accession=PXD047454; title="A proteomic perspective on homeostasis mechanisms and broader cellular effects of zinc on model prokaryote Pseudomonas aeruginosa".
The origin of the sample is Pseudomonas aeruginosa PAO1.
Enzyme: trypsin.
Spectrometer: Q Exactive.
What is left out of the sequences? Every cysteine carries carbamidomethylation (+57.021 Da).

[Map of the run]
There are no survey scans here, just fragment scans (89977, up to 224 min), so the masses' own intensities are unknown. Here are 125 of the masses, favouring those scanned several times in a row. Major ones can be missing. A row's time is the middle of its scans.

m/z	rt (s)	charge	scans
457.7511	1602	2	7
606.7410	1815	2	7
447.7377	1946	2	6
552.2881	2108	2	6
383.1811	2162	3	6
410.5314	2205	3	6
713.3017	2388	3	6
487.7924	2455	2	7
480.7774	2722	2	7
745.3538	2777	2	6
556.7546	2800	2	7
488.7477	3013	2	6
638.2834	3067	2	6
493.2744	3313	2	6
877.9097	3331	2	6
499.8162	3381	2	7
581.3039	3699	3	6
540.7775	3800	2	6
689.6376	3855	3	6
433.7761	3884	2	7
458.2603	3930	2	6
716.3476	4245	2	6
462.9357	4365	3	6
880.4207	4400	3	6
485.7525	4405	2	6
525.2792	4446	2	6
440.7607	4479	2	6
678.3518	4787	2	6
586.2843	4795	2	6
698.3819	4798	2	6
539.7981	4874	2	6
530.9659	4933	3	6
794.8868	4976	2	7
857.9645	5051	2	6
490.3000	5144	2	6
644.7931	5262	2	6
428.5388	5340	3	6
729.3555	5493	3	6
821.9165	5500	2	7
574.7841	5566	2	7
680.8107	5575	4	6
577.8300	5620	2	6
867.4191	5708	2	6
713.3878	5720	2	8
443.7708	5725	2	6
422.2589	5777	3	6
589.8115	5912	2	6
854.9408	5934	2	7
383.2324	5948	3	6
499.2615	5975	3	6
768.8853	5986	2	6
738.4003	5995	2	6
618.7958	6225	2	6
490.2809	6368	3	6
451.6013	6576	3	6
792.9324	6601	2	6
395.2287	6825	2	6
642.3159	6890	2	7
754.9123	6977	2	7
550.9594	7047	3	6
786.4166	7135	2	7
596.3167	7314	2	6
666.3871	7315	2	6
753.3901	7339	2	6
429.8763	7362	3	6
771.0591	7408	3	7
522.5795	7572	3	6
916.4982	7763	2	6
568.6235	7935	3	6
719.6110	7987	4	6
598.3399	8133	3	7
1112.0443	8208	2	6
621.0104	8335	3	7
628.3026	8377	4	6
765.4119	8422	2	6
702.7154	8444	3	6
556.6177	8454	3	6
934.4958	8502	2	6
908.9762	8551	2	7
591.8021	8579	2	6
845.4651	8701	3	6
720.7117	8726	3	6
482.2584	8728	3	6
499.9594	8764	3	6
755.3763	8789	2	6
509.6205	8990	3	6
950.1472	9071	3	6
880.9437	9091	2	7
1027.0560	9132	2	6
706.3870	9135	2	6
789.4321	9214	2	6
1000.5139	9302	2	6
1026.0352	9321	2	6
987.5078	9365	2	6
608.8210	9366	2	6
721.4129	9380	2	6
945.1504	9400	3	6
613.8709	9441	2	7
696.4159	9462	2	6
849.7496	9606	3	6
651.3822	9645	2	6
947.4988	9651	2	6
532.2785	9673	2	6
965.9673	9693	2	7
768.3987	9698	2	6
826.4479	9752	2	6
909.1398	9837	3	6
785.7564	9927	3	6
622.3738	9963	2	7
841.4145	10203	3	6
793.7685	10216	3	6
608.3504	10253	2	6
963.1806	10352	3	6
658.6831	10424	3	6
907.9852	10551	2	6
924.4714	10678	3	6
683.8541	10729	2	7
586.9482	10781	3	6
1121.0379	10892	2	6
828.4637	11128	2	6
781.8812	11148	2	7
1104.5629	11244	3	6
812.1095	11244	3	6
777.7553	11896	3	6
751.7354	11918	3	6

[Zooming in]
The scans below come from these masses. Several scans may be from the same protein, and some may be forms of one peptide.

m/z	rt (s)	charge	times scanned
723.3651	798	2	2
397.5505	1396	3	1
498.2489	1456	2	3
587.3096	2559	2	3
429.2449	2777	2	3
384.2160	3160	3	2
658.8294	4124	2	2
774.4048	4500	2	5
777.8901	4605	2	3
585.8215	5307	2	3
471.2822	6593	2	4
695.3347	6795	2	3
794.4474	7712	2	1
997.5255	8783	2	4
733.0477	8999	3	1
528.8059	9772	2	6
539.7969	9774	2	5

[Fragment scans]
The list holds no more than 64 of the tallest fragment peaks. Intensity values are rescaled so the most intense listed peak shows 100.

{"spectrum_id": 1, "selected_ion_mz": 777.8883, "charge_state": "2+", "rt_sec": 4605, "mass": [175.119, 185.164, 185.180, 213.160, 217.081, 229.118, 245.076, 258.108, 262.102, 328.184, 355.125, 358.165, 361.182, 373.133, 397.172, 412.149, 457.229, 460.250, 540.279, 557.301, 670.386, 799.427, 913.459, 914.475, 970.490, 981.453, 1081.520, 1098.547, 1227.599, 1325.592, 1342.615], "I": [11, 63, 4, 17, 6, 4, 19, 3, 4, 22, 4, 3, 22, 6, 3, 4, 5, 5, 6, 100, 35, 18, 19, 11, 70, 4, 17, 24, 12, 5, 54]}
Interpretation: VIDEQGNELPVGER [0.99]
Protein: Long-chain-fatty-acid--CoA ligase (fadD2, Q9HYU3)
Fragment matches: {"175.119": "y_1+", "361.182": "y_3+", "460.250": "y_4+", "557.301": "y_5+", "670.386": "y_6+", "799.427": "y_7+", "913.459": "y_8+", "970.490": "y_9+", "1098.547": "y_10+", "1227.599": "y_11+", "1342.615": "y_12+", "213.160": "b_2+", "328.184": "b_3+", "457.229": "b_4+", "540.279": "y_5-NH3+", "1081.520": "y_10-NH3+", "1325.592": "y_12-NH3+", "981.453": "b_9-NH3+", "185.164": "a_2+", "217.081": "internal-DE-CO", "229.118": "internal-ID", "245.076": "internal-DE", "258.108": "internal-EQ", "355.125": "internal-DEQ-H2O", "373.133": "internal-DEQ"}

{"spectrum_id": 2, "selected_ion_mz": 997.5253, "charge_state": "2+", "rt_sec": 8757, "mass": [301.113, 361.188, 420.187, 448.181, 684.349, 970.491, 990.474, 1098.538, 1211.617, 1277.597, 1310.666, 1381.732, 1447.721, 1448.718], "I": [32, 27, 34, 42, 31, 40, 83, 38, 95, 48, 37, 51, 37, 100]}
Interpretation: VGLEDVAVLQYTGGTTGVSK [0.90]
Protein: Long-chain-fatty-acid--CoA ligase (fadD2, Q9HYU3)
Fragment matches: {"970.491": "y_10+", "1098.538": "y_11+", "1211.617": "y_12+", "1381.732": "y_14+", "684.349": "b_7+"}

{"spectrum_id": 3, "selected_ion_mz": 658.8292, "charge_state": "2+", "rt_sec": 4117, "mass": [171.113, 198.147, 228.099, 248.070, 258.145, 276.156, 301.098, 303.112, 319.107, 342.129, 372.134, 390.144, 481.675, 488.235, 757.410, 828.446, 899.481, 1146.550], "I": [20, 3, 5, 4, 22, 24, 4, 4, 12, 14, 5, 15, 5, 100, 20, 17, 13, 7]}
Interpretation: VASCAAVGIPDEK [0.99]
Protein: Long-chain-fatty-acid--CoA ligase (fadD2, Q9HYU3)
Fragment matches: {"276.156": "y_2+", "488.235": "y_4+", "757.410": "y_7+", "828.446": "y_8+", "899.481": "y_9+", "1146.550": "y_11+", "171.113": "b_2+", "258.145": "b_3+", "248.070": "internal-SC", "301.098": "internal-ASC-H2O", "303.112": "internal-CAA", "319.107": "internal-ASC", "342.129": "internal-PDE", "390.144": "internal-ASCA"}

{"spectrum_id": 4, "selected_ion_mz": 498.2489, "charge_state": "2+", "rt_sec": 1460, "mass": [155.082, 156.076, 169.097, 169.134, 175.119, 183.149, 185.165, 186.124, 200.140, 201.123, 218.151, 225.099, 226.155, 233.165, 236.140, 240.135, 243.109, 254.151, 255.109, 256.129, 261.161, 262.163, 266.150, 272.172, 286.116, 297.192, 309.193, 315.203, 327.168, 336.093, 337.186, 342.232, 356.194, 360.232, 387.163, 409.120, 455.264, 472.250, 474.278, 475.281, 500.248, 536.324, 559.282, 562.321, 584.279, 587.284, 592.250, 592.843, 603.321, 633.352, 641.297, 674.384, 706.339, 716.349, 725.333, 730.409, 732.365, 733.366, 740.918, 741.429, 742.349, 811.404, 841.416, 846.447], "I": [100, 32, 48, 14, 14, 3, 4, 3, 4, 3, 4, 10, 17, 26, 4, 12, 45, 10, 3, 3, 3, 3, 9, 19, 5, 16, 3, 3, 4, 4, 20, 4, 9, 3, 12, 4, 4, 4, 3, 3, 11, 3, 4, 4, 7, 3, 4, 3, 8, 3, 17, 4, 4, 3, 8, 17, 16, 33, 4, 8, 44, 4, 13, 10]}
Interpretation: GPVTGNNISH [0.99]
Protein: Large ribosomal subunit protein bL28 (rpmB, Q9HTN8)
Fragment matches: {"156.076": "y_1+", "243.109": "y_2+", "356.194": "y_3+", "584.279": "y_5+", "641.297": "y_6+", "742.349": "y_7+", "841.416": "y_8+", "155.082": "b_2+", "254.151": "b_3+", "225.099": "y_2-H2O+", "236.140": "b_3-H2O+", "337.186": "b_4-H2O+", "226.155": "a_3+", "201.123": "internal-VT", "286.116": "internal-GNN", "387.163": "internal-TGNN"}

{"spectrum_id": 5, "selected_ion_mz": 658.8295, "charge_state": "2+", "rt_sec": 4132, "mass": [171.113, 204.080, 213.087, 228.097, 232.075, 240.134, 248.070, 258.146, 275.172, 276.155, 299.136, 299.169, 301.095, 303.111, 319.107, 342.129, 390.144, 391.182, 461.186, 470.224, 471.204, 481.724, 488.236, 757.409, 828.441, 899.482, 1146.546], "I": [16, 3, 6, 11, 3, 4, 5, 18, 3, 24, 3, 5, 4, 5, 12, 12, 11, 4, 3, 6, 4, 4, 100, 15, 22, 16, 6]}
The same precursor as scan 3 and at about the same time. Recurring here: that scan's b_2+, b_3+, y_2+, y_4+, y_7+, y_8+, y_9+ and y_11+.
Interpretation: VASCAAVGIPDEK [0.99]
Protein: Long-chain-fatty-acid--CoA ligase (fadD2, Q9HYU3)
Fragment matches: {"276.155": "y_2+", "391.182": "y_3+", "488.236": "y_4+", "757.409": "y_7+", "828.441": "y_8+", "899.482": "y_9+", "1146.546": "y_11+", "171.113": "b_2+", "258.146": "b_3+", "470.224": "y_4-H2O+", "240.134": "b_3-H2O+", "471.204": "b_5-H2O+", "204.080": "internal-CA-CO", "213.087": "internal-PD", "232.075": "internal-CA", "248.070": "internal-SC", "299.169": "internal-AAVG", "301.095": "internal-ASC-H2O", "303.111": "internal-CAA", "319.107": "internal-ASC", "342.129": "internal-PDE", "390.144": "internal-ASCA"}

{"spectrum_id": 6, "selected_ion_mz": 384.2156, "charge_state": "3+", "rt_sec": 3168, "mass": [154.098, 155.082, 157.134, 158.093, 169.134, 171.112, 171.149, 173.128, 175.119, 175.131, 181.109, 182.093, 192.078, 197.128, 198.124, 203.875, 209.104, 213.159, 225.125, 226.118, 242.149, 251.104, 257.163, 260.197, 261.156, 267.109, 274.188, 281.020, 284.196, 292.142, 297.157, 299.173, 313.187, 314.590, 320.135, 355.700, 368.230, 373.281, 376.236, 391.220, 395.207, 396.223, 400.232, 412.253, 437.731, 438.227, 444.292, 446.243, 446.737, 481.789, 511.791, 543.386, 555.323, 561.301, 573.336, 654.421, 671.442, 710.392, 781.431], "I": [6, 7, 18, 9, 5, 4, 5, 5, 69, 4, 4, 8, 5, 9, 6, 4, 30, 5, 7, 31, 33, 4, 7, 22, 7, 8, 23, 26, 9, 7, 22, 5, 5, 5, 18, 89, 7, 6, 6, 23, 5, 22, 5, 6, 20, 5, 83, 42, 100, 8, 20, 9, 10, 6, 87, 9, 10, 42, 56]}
Interpretation: GALQAHEGLVR [0.99]
Protein: Polymer-forming cytoskeletal protein (PA0664, Q9I5Q7)
Fragment matches: {"175.119": "y_1+", "274.188": "y_2+", "444.292": "y_4+", "573.336": "y_5+", "710.392": "y_6+", "355.700": "y_6++", "781.431": "y_7+", "391.220": "y_7++", "511.791": "y_9++", "242.149": "b_3+", "158.093": "y_1-NH3+", "257.163": "y_2-NH3+", "555.323": "y_5-H2O+", "446.243": "y_8-H2O++", "446.737": "y_8-NH3++", "171.112": "internal-GL", "181.109": "internal-AH-CO", "209.104": "internal-AH", "213.159": "internal-LV", "267.109": "internal-HE", "313.187": "internal-ALQ"}

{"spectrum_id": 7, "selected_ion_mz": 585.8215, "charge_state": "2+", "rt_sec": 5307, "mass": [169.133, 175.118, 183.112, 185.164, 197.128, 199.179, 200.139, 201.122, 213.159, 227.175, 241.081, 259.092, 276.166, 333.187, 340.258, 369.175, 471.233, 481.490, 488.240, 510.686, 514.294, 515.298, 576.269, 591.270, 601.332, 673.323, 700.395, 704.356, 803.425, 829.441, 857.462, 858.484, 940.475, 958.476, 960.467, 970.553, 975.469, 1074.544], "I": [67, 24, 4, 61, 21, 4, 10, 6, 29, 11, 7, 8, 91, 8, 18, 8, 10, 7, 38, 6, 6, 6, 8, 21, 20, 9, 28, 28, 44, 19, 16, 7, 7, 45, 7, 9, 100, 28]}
Interpretation: LVEEVLPDTR [0.99]
Protein: Long-chain-fatty-acid--CoA ligase (fadD2, Q9HYU3)
Fragment matches: {"175.118": "y_1+", "276.166": "y_2+", "488.240": "y_4+", "601.332": "y_5+", "700.395": "y_6+", "829.441": "y_7+", "958.476": "y_8+", "213.159": "b_2+", "940.475": "y_8-H2O+", "471.233": "y_8-NH3++", "185.164": "a_2+", "241.081": "internal-EE-H2O", "259.092": "internal-EE"}

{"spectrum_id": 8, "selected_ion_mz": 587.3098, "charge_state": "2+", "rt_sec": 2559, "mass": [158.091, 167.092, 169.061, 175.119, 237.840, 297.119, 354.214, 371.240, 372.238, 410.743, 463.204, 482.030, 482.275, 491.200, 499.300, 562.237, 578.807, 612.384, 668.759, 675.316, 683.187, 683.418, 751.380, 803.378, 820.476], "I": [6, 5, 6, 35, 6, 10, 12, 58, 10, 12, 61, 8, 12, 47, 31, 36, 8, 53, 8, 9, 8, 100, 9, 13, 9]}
Interpretation: [Gln->pyro-Glu]-QGQGHALQPVR [0.99]
Protein: Long-chain-fatty-acid--CoA ligase (fadD2, Q9HYU3)
Fragment matches: {"175.119": "y_1+", "371.240": "y_3+", "499.300": "y_4+", "612.384": "y_5+", "683.418": "y_6+", "820.476": "y_7+", "410.743": "y_7++", "169.061": "b_2+", "297.119": "b_3+", "491.200": "b_5+", "562.237": "b_6+", "675.316": "b_7+", "803.378": "b_8+", "158.091": "y_1-NH3+", "354.214": "y_3-NH3+", "482.275": "y_4-NH3+", "463.204": "a_5+"}

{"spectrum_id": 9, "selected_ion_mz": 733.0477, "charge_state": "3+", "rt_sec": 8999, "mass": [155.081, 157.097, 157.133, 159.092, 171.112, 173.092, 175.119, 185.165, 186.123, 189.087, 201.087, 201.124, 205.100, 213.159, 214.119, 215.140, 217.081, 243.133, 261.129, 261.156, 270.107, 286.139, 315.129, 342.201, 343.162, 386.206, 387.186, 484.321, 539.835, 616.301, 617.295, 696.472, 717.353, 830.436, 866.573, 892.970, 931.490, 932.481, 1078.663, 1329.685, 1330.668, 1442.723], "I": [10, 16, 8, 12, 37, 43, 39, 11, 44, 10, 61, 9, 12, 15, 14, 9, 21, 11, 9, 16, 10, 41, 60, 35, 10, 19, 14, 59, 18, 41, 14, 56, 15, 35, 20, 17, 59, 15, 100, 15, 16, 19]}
Interpretation: AENVELVIFNHTLTPSQER [0.90]
Protein: GTPase HflX (hflX, Q9HUM1)
Fragment matches: {"175.119": "y_1+", "616.301": "y_5+", "717.353": "y_6+", "830.436": "y_7+", "931.490": "y_8+", "201.087": "b_2+", "315.129": "b_3+", "173.092": "a_2+", "286.139": "internal-TPS", "342.201": "internal-VEL", "343.162": "internal-ENV"}

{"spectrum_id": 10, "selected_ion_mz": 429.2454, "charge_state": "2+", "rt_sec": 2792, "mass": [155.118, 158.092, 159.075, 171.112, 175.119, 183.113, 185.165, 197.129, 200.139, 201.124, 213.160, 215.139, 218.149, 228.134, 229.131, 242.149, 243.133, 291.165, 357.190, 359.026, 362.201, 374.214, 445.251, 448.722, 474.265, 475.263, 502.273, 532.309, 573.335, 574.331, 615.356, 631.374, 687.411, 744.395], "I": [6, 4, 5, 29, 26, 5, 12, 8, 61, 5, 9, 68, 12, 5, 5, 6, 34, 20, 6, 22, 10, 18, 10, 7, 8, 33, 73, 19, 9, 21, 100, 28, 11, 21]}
Interpretation: LELGAQAR [0.99]
Protein: Polymer-forming cytoskeletal protein (PA0664, Q9I5Q7)
Fragment matches: {"175.119": "y_1+", "374.214": "y_3+", "445.251": "y_4+", "502.273": "y_5+", "615.356": "y_6+", "744.395": "y_7+", "243.133": "b_2+", "158.092": "y_1-NH3+", "229.131": "y_2-NH3+", "357.190": "y_3-NH3+", "215.139": "a_2+", "171.112": "internal-LG", "242.149": "internal-LGA"}
Likely interfering peptide: NIVAVASGK (2+), giving b_2+ 228.134, y_3+ 291.165, y_4+ 362.201, y_6+ 532.309, y_7+ 631.374

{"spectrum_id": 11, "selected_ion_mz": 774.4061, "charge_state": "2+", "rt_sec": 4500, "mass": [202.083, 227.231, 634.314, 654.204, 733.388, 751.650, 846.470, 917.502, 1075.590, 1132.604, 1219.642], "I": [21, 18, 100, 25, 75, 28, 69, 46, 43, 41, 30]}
Interpretation: LTNSGGTALVSATAER [0.90]
Protein: Long-chain-fatty-acid--CoA ligase (fadD2, Q9HYU3)
Fragment matches: {"634.314": "y_6+", "733.388": "y_7+", "846.470": "y_8+", "917.502": "y_9+", "1075.590": "y_11+", "1132.604": "y_12+", "1219.642": "y_13+", "202.083": "internal-NS"}

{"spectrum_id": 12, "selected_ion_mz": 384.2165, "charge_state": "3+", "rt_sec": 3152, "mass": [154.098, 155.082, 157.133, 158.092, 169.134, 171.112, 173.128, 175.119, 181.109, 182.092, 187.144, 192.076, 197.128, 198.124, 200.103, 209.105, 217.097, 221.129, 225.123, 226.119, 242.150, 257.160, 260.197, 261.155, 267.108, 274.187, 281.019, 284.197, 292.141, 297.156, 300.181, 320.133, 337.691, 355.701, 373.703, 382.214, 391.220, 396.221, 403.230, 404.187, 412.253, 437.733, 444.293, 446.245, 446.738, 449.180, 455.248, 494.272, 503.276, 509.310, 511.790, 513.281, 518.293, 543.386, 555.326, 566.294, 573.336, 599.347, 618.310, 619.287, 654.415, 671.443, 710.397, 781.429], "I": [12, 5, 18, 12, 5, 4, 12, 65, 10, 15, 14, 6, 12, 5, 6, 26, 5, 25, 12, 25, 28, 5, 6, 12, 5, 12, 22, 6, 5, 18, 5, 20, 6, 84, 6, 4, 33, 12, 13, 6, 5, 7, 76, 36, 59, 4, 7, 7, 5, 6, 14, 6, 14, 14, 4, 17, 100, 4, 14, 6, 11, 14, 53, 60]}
The same precursor as scan 6 and at about the same time. Recurring here: that scan's y_2+, y_4+, y_5+, y_6+, y_6++, y_7+, y_7++ and y_9++.
Interpretation: GALQAHEGLVR [0.99]
Protein: Polymer-forming cytoskeletal protein (PA0664, Q9I5Q7)
Fragment matches: {"175.119": "y_1+", "274.187": "y_2+", "444.293": "y_4+", "573.336": "y_5+", "710.397": "y_6+", "355.701": "y_6++", "781.429": "y_7+", "391.220": "y_7++", "455.248": "y_8++", "511.790": "y_9++", "242.150": "b_3+", "158.092": "y_1-NH3+", "257.160": "y_2-NH3+", "555.326": "y_5-H2O+", "382.214": "y_7-H2O++", "446.245": "y_8-H2O++", "446.738": "y_8-NH3++", "503.276": "y_9-NH3++", "171.112": "internal-GL", "181.109": "internal-AH-CO", "200.103": "internal-QA", "209.105": "internal-AH", "267.108": "internal-HE"}

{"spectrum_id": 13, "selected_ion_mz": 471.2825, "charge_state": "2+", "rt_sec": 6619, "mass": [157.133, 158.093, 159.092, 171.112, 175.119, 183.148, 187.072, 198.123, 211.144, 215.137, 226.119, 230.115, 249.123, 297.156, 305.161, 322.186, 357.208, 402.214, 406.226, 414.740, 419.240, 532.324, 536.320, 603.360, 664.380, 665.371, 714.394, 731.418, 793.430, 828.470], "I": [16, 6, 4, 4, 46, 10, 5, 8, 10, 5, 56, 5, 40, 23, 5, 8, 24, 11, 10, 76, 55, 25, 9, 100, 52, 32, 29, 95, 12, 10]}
Interpretation: LPQALPFR [0.99]
Protein: Long-chain-fatty-acid--CoA ligase (fadD2, Q9HYU3)
Fragment matches: {"175.119": "y_1+", "322.186": "y_2+", "419.240": "y_3+", "532.324": "y_4+", "603.360": "y_5+", "731.418": "y_6+", "828.470": "y_7+", "414.740": "y_7++", "211.144": "b_2+", "158.093": "y_1-NH3+", "305.161": "y_2-NH3+", "402.214": "y_3-NH3+", "714.394": "y_6-NH3+", "406.226": "y_7-NH3++", "183.148": "a_2+", "198.123": "internal-PQ-CO", "226.119": "internal-PQ", "297.156": "internal-PQA"}

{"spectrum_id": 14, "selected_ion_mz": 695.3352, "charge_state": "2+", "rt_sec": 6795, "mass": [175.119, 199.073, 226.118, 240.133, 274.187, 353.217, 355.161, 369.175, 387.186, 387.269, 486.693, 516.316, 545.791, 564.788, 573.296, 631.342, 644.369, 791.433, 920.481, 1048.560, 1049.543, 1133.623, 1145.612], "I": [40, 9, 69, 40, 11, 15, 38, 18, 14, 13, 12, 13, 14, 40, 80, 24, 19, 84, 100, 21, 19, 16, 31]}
Interpretation: EDPQEFQELVR [0.99]
Protein: GTPase HflX (hflX, Q9HUM1)
Fragment matches: {"175.119": "y_1+", "274.187": "y_2+", "387.269": "y_3+", "516.316": "y_4+", "644.369": "y_5+", "791.433": "y_6+", "920.481": "y_7+", "1048.560": "y_8+", "1145.612": "y_9+", "573.296": "y_9++", "564.788": "y_9-NH3++", "226.118": "internal-PQ", "355.161": "internal-PQE"}

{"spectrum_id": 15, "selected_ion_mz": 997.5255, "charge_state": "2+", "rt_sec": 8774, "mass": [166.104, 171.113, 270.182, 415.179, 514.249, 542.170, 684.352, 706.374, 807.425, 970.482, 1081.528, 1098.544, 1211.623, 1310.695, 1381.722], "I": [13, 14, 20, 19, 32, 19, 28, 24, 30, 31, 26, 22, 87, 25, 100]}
Same precursor as scan 2 and at about the same time. Recurring here: scan 2's b_7+, y_10+, y_11+, y_12+ and y_14+.
Interpretation: VGLEDVAVLQYTGGTTGVSK [0.90]
Protein: Long-chain-fatty-acid--CoA ligase (fadD2, Q9HYU3)
Fragment matches: {"706.374": "y_8+", "807.425": "y_9+", "970.482": "y_10+", "1098.544": "y_11+", "1211.623": "y_12+", "1310.695": "y_13+", "1381.722": "y_14+", "270.182": "b_3+", "514.249": "b_5+", "684.352": "b_7+", "1081.528": "y_11-NH3+", "171.113": "internal-GL", "415.179": "internal-GLED"}

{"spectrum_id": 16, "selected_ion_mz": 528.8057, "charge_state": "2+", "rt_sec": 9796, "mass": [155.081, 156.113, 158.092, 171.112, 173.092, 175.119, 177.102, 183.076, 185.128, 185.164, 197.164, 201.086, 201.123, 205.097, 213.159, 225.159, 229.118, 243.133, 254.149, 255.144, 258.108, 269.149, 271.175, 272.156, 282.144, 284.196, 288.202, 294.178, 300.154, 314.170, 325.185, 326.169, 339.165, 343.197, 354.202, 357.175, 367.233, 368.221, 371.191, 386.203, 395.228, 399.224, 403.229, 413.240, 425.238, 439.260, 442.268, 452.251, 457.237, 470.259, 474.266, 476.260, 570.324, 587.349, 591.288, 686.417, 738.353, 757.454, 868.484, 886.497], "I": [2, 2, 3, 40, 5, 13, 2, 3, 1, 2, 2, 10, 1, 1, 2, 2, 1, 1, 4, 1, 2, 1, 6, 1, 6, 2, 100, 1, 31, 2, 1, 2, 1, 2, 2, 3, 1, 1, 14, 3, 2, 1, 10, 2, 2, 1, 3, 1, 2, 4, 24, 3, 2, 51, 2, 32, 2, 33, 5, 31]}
Interpretation: GIEAVLADLR [0.99]
Protein: Large ribosomal subunit protein bL28 (rpmB, Q9HTN8)
Fragment matches: {"175.119": "y_1+", "288.202": "y_2+", "403.229": "y_3+", "474.266": "y_4+", "587.349": "y_5+", "294.178": "y_5++", "686.417": "y_6+", "757.454": "y_7+", "886.497": "y_8+", "171.112": "b_2+", "300.154": "b_3+", "371.191": "b_4+", "470.259": "b_5+", "158.092": "y_1-NH3+", "271.175": "y_2-NH3+", "386.203": "y_3-NH3+", "457.237": "y_4-NH3+", "570.324": "y_5-NH3+", "868.484": "y_8-H2O+", "282.144": "b_3-H2O+", "452.251": "b_5-H2O+", "343.197": "a_4+", "442.268": "a_5+", "173.092": "internal-EA-CO", "183.076": "internal-EA-H2O", "185.128": "internal-LA", "185.164": "internal-VL-CO", "201.086": "internal-EA", "201.123": "internal-DL-CO", "213.159": "internal-VL", "229.118": "internal-DL", "243.133": "internal-IE", "284.196": "internal-AVL", "314.170": "internal-IEA", "399.224": "internal-VLAD", "413.240": "internal-IEAV"}

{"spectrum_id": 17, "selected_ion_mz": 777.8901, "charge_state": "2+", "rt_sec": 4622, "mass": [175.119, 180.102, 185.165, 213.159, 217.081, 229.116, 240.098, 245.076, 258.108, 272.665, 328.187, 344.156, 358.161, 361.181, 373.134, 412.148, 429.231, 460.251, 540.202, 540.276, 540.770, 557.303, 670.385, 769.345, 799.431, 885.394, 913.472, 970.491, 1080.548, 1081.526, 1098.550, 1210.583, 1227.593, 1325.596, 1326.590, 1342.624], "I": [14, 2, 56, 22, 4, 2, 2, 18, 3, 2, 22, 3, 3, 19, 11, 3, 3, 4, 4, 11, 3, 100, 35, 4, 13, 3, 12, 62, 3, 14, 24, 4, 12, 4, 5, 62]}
The same precursor as scan 1 and at about the same time. The peaks in common include that scan's y_5+, y_6+, y_7+, y_8+, y_9+, y_10+, y_11+ and y_12+.
Interpretation: VIDEQGNELPVGER [0.99]
Protein: Long-chain-fatty-acid--CoA ligase (fadD2, Q9HYU3)
Fragment matches: {"175.119": "y_1+", "361.181": "y_3+", "460.251": "y_4+", "557.303": "y_5+", "670.385": "y_6+", "799.431": "y_7+", "913.472": "y_8+", "970.491": "y_9+", "1098.550": "y_10+", "1227.593": "y_11+", "1342.624": "y_12+", "213.159": "b_2+", "328.187": "b_3+", "885.394": "b_8+", "344.156": "y_3-NH3+", "540.276": "y_5-NH3+", "1080.548": "y_10-H2O+", "1081.526": "y_10-NH3+", "540.770": "y_10-H2O++", "1325.596": "y_12-NH3+", "185.165": "a_2+", "217.081": "internal-DE-CO", "229.116": "internal-ID", "240.098": "internal-EQ-H2O", "245.076": "internal-DE", "258.108": "internal-EQ", "358.161": "internal-IDE", "373.134": "internal-DEQ", "1326.590": "y_12-NH3+ isotope"}

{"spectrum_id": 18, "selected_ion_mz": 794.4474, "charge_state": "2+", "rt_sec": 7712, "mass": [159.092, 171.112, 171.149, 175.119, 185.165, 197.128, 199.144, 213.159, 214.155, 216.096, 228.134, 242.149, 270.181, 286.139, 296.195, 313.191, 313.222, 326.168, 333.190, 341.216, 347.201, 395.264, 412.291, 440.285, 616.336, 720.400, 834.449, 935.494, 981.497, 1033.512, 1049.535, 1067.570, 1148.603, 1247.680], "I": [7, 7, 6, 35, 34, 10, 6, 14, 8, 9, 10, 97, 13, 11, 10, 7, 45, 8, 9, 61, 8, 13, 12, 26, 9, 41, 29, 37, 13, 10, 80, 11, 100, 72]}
Interpretation: AGLVVVNTNPLYTAR [0.99]
Protein: Long-chain-fatty-acid--CoA ligase (fadD2, Q9HYU3)
Fragment matches: {"175.119": "y_1+", "347.201": "y_3+", "720.400": "y_6+", "834.449": "y_7+", "935.494": "y_8+", "1049.535": "y_9+", "1148.603": "y_10+", "1247.680": "y_11+", "242.149": "b_3+", "341.216": "b_4+", "440.285": "b_5+", "214.155": "a_3+", "313.222": "a_4+", "412.291": "a_5+", "171.112": "internal-GL", "171.149": "internal-VV-CO", "185.165": "internal-LV-CO", "199.144": "internal-VV", "213.159": "internal-LV", "216.096": "internal-NT", "270.181": "internal-GLV"}

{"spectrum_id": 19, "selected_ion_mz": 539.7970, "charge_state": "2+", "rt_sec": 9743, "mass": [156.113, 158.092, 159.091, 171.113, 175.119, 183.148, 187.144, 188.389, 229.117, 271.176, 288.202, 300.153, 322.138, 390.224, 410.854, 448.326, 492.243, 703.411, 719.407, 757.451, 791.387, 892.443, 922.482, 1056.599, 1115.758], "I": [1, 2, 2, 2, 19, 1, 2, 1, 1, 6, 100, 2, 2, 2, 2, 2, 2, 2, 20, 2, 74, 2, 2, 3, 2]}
Relative to scan 16, the neutral mass is about 21.98 Da heavier. Shared peaks include that scan's b_2+, y_1+, y_2+ and y_7+. Shifted by that mass: that scan's b_3+ to 322.138, b_5+ to 492.243.
Interpretation: GIEAVLADLR + a sodium ion in place of a proton (+21.982 Da) (site open) [0.90]
Protein: Large ribosomal subunit protein bL28 (rpmB, Q9HTN8)
Fragment matches: {"175.119": "y_1+", "288.202": "y_2+", "757.451": "y_7+", "171.113": "b_2+", "322.138": "b_3+", "492.243": "b_5+", "791.387": "b_8+", "158.092": "y_1-NH3+", "271.176": "y_2-NH3+", "229.117": "internal-DL", "300.153": "internal-LAD"}

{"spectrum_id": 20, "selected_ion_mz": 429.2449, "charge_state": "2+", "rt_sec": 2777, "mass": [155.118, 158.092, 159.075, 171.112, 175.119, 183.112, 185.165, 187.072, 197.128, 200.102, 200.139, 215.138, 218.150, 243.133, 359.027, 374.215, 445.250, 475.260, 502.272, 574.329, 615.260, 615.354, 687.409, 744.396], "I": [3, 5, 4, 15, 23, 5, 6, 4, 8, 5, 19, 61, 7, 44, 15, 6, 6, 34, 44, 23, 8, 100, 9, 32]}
The same precursor as scan 10 and at about the same time. Shared peaks include that scan's b_2+, y_1+, y_3+, y_4+, y_5+, y_6+ and y_7+.
Interpretation: LELGAQAR [0.99]
Protein: Polymer-forming cytoskeletal protein (PA0664, Q9I5Q7)
Fragment matches: {"175.119": "y_1+", "374.215": "y_3+", "445.250": "y_4+", "502.272": "y_5+", "615.354": "y_6+", "744.396": "y_7+", "243.133": "b_2+", "158.092": "y_1-NH3+", "215.138": "a_2+", "171.112": "internal-LG", "200.102": "internal-AQ"}

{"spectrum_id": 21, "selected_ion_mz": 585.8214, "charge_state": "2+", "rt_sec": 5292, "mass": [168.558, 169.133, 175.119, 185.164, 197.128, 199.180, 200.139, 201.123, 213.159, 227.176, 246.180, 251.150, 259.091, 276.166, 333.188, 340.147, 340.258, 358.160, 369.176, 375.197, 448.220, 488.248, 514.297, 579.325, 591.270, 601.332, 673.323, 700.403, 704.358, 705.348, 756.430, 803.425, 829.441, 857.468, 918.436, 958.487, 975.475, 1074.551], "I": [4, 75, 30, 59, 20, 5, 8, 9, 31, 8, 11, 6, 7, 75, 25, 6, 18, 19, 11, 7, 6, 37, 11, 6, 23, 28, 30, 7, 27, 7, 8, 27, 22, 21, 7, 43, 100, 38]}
The same precursor as scan 7 and at about the same time. The peaks in common include that scan's b_2+, y_1+, y_2+, y_4+, y_5+, y_6+, y_7+ and y_8+.
Interpretation: LVEEVLPDTR [0.99]
Protein: Long-chain-fatty-acid--CoA ligase (fadD2, Q9HYU3)
Fragment matches: {"175.119": "y_1+", "276.166": "y_2+", "488.248": "y_4+", "601.332": "y_5+", "700.403": "y_6+", "829.441": "y_7+", "958.487": "y_8+", "213.159": "b_2+", "185.164": "a_2+", "358.160": "internal-VEE"}

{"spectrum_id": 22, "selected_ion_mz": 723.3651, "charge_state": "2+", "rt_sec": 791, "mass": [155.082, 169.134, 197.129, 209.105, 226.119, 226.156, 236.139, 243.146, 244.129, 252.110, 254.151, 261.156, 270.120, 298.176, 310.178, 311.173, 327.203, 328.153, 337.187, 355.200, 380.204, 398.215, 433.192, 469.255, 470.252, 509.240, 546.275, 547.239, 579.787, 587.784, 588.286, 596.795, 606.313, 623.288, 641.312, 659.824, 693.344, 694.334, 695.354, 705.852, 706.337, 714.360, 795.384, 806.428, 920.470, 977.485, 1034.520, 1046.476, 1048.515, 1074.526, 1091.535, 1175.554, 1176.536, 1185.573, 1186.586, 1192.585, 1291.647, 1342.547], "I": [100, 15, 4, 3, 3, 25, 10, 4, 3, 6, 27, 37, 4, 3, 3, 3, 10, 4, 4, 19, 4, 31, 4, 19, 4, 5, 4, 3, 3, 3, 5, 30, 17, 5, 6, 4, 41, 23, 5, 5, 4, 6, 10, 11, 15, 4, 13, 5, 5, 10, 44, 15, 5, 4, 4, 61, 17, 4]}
Compared with scan 4, this peptide measures about 450.23 Da heavier. Recurring here: scan 4's b_2+ and b_3+. Shifted by that mass: scan 4's y_1+ to 606.313 (y_5+ here), y_2+ to 693.344 (y_6+ here), y_3+ to 806.428 (y_7+ here), y_5+ to 1034.520 (y_9+ here), y_6+ to 1091.535 (y_10+ here).
Interpretation: GPVTGNNISHAHNK [0.99]
Protein: Large ribosomal subunit protein bL28 (rpmB, Q9HTN8)
Fragment matches: {"261.156": "y_2+", "398.215": "y_3+", "469.255": "y_4+", "606.313": "y_5+", "693.344": "y_6+", "806.428": "y_7+", "920.470": "y_8+", "1034.520": "y_9+", "1091.535": "y_10+", "546.275": "y_10++", "1192.585": "y_11+", "596.795": "y_11++", "1291.647": "y_12+", "155.082": "b_2+", "254.151": "b_3+", "355.200": "b_4+", "977.485": "b_10+", "1048.515": "b_11+", "1185.573": "b_12+", "243.146": "y_2-H2O+", "244.129": "y_2-NH3+", "380.204": "y_3-H2O+", "1175.554": "y_11-NH3+", "587.784": "y_11-H2O++", "588.286": "y_11-NH3++", "236.139": "b_3-H2O+", "337.187": "b_4-H2O+", "509.240": "b_6-NH3+", "641.312": "b_13-H2O++", "226.156": "a_3+", "327.203": "a_4+", "714.360": "p-H2O++", "169.134": "internal-PV-CO", "197.129": "internal-PV", "209.105": "internal-HA", "252.110": "internal-HN", "298.176": "internal-PVT", "433.192": "internal-SHAH", "1186.586": "b_12+ isotope"}

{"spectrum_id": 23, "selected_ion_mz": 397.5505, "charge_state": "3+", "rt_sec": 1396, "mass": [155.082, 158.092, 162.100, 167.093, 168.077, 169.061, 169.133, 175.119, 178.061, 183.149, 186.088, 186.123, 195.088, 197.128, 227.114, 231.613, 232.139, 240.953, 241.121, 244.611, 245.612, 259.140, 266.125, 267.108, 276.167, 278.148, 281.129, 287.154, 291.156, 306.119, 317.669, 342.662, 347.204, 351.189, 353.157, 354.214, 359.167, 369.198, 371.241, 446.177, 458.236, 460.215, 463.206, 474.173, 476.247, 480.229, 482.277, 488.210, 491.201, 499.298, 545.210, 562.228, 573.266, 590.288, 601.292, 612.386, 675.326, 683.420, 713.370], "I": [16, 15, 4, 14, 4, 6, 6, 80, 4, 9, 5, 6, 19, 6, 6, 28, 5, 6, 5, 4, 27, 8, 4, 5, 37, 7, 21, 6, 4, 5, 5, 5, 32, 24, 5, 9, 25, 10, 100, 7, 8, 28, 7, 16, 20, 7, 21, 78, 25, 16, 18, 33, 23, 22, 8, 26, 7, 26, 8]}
Against scan 8, the neutral mass is about 17.02 Da heavier. Shared peaks include that scan's y_1+, y_3+, y_4+, y_5+ and y_6+. Moved by the same mass: that scan's b_2+ to 186.088.
Interpretation: QGQGHALQPVR [0.99]
Protein: Long-chain-fatty-acid--CoA ligase (fadD2, Q9HYU3)
Fragment matches: {"175.119": "y_1+", "371.241": "y_3+", "186.123": "y_3++", "499.298": "y_4+", "612.386": "y_5+", "683.420": "y_6+", "186.088": "b_2+", "354.214": "y_3-NH3+", "482.277": "y_4-NH3+", "168.077": "b_2-H2O+", "169.061": "b_2-NH3+", "353.157": "b_4-H2O+", "491.201": "b_5-NH3+", "245.612": "b_5-H2O++", "562.228": "b_6-NH3+", "281.129": "b_6-H2O++", "675.326": "b_7-NH3+", "158.092": "a_2+", "167.093": "internal-GH-CO", "169.133": "internal-PV-CO", "195.088": "internal-GH", "197.128": "internal-PV", "266.125": "internal-GHA"}

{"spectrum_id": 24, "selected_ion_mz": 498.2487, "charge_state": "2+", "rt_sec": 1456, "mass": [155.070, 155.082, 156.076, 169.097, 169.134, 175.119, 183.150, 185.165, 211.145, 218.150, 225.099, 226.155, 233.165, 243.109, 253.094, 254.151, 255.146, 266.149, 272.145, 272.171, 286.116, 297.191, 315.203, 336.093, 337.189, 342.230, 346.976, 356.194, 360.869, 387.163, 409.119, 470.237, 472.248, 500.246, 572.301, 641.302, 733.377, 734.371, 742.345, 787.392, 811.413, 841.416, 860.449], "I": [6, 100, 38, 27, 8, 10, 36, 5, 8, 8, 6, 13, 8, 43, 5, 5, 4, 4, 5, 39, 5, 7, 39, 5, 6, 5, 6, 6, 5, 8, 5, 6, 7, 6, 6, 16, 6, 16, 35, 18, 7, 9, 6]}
Same precursor as scan 4 and at about the same time. Shared peaks include that scan's b_2+, b_3+, y_1+, y_2+, y_3+, y_6+, y_7+ and y_8+.
Interpretation: GPVTGNNISH [0.99]
Protein: Large ribosomal subunit protein bL28 (rpmB, Q9HTN8)
Fragment matches: {"156.076": "y_1+", "243.109": "y_2+", "356.194": "y_3+", "470.237": "y_4+", "641.302": "y_6+", "742.345": "y_7+", "841.416": "y_8+", "155.082": "b_2+", "254.151": "b_3+", "225.099": "y_2-H2O+", "337.189": "b_4-H2O+", "226.155": "a_3+", "286.116": "internal-GNN", "387.163": "internal-TGNN"}

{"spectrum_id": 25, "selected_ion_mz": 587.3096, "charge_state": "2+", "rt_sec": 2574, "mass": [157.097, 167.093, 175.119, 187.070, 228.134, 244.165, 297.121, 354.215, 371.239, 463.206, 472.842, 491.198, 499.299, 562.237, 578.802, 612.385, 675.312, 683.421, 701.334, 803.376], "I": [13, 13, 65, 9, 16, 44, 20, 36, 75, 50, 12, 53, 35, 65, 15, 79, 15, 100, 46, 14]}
The same precursor as scan 8 and at about the same time. The peaks in common include scan 8's b_6+, b_7+, b_8+, y_1+, y_3+, y_4+, y_5+ and y_6+.
Interpretation: [Gln->pyro-Glu]-QGQGHALQPVR [0.99]
Protein: Long-chain-fatty-acid--CoA ligase (fadD2, Q9HYU3)
Fragment matches: {"175.119": "y_1+", "371.239": "y_3+", "499.299": "y_4+", "612.385": "y_5+", "683.421": "y_6+", "297.121": "b_3+", "491.198": "b_5+", "562.237": "b_6+", "675.312": "b_7+", "803.376": "b_8+", "354.215": "y_3-NH3+", "463.206": "a_5+", "578.802": "p-NH3++"}

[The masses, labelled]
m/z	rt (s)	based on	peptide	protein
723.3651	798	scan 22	GPVTGNNISHAHNK	rpmB
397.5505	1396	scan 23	QGQGHALQPVR	fadD2
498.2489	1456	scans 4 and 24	GPVTGNNISH	rpmB
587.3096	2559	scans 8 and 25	[Gln->pyro-Glu]-QGQGHALQPVR	fadD2
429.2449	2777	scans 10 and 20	LELGAQAR	Polymer-forming cytoskeletal protein (Q9I5Q7)
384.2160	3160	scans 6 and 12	GALQAHEGLVR	Polymer-forming cytoskeletal protein (Q9I5Q7)
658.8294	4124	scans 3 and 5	VASCAAVGIPDEK	fadD2
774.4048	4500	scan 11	LTNSGGTALVSATAER	fadD2
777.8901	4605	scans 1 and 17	VIDEQGNELPVGER	fadD2
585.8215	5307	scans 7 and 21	LVEEVLPDTR	fadD2
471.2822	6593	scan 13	LPQALPFR	fadD2
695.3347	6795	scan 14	EDPQEFQELVR	hflX
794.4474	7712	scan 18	AGLVVVNTNPLYTAR	fadD2
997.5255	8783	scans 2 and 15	VGLEDVAVLQYTGGTTGVSK	fadD2
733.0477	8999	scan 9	AENVELVIFNHTLTPSQER	hflX
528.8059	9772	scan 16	GIEAVLADLR	rpmB
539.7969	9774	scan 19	GIEAVLADLR with a sodium ion in place of a proton (+21.982 Da); the site is not settled	rpmB

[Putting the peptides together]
- Scans 1, 2, 3, 5, 7, 8, 11, 13, 15, 17, 18, 21, 23 and 25: 8 peptides of Long-chain-fatty-acid--CoA ligase (fadD2, Q9HYU3). These scans cover residues 98-112, 135-144, 181-188, 193-223, 337-352, 399-412 and 489-501 of its 562 residues.
- Scans 4, 16, 19, 22 and 24: 3 peptides of Large ribosomal subunit protein bL28 (rpmB, Q9HTN8). These scans cover residues 11-24 and 63-72 of its 78 residues.
- Scans 6, 10, 12 and 20: 2 peptides of Polymer-forming cytoskeletal protein (PA0664, Q9I5Q7). These scans cover residues 48-58 and 90-97 of its 140 residues.
- Scans 9 and 14: 2 peptides of GTPase HflX (hflX, Q9HUM1). These scans cover residues 26-36 and 73-91 of its 433 residues.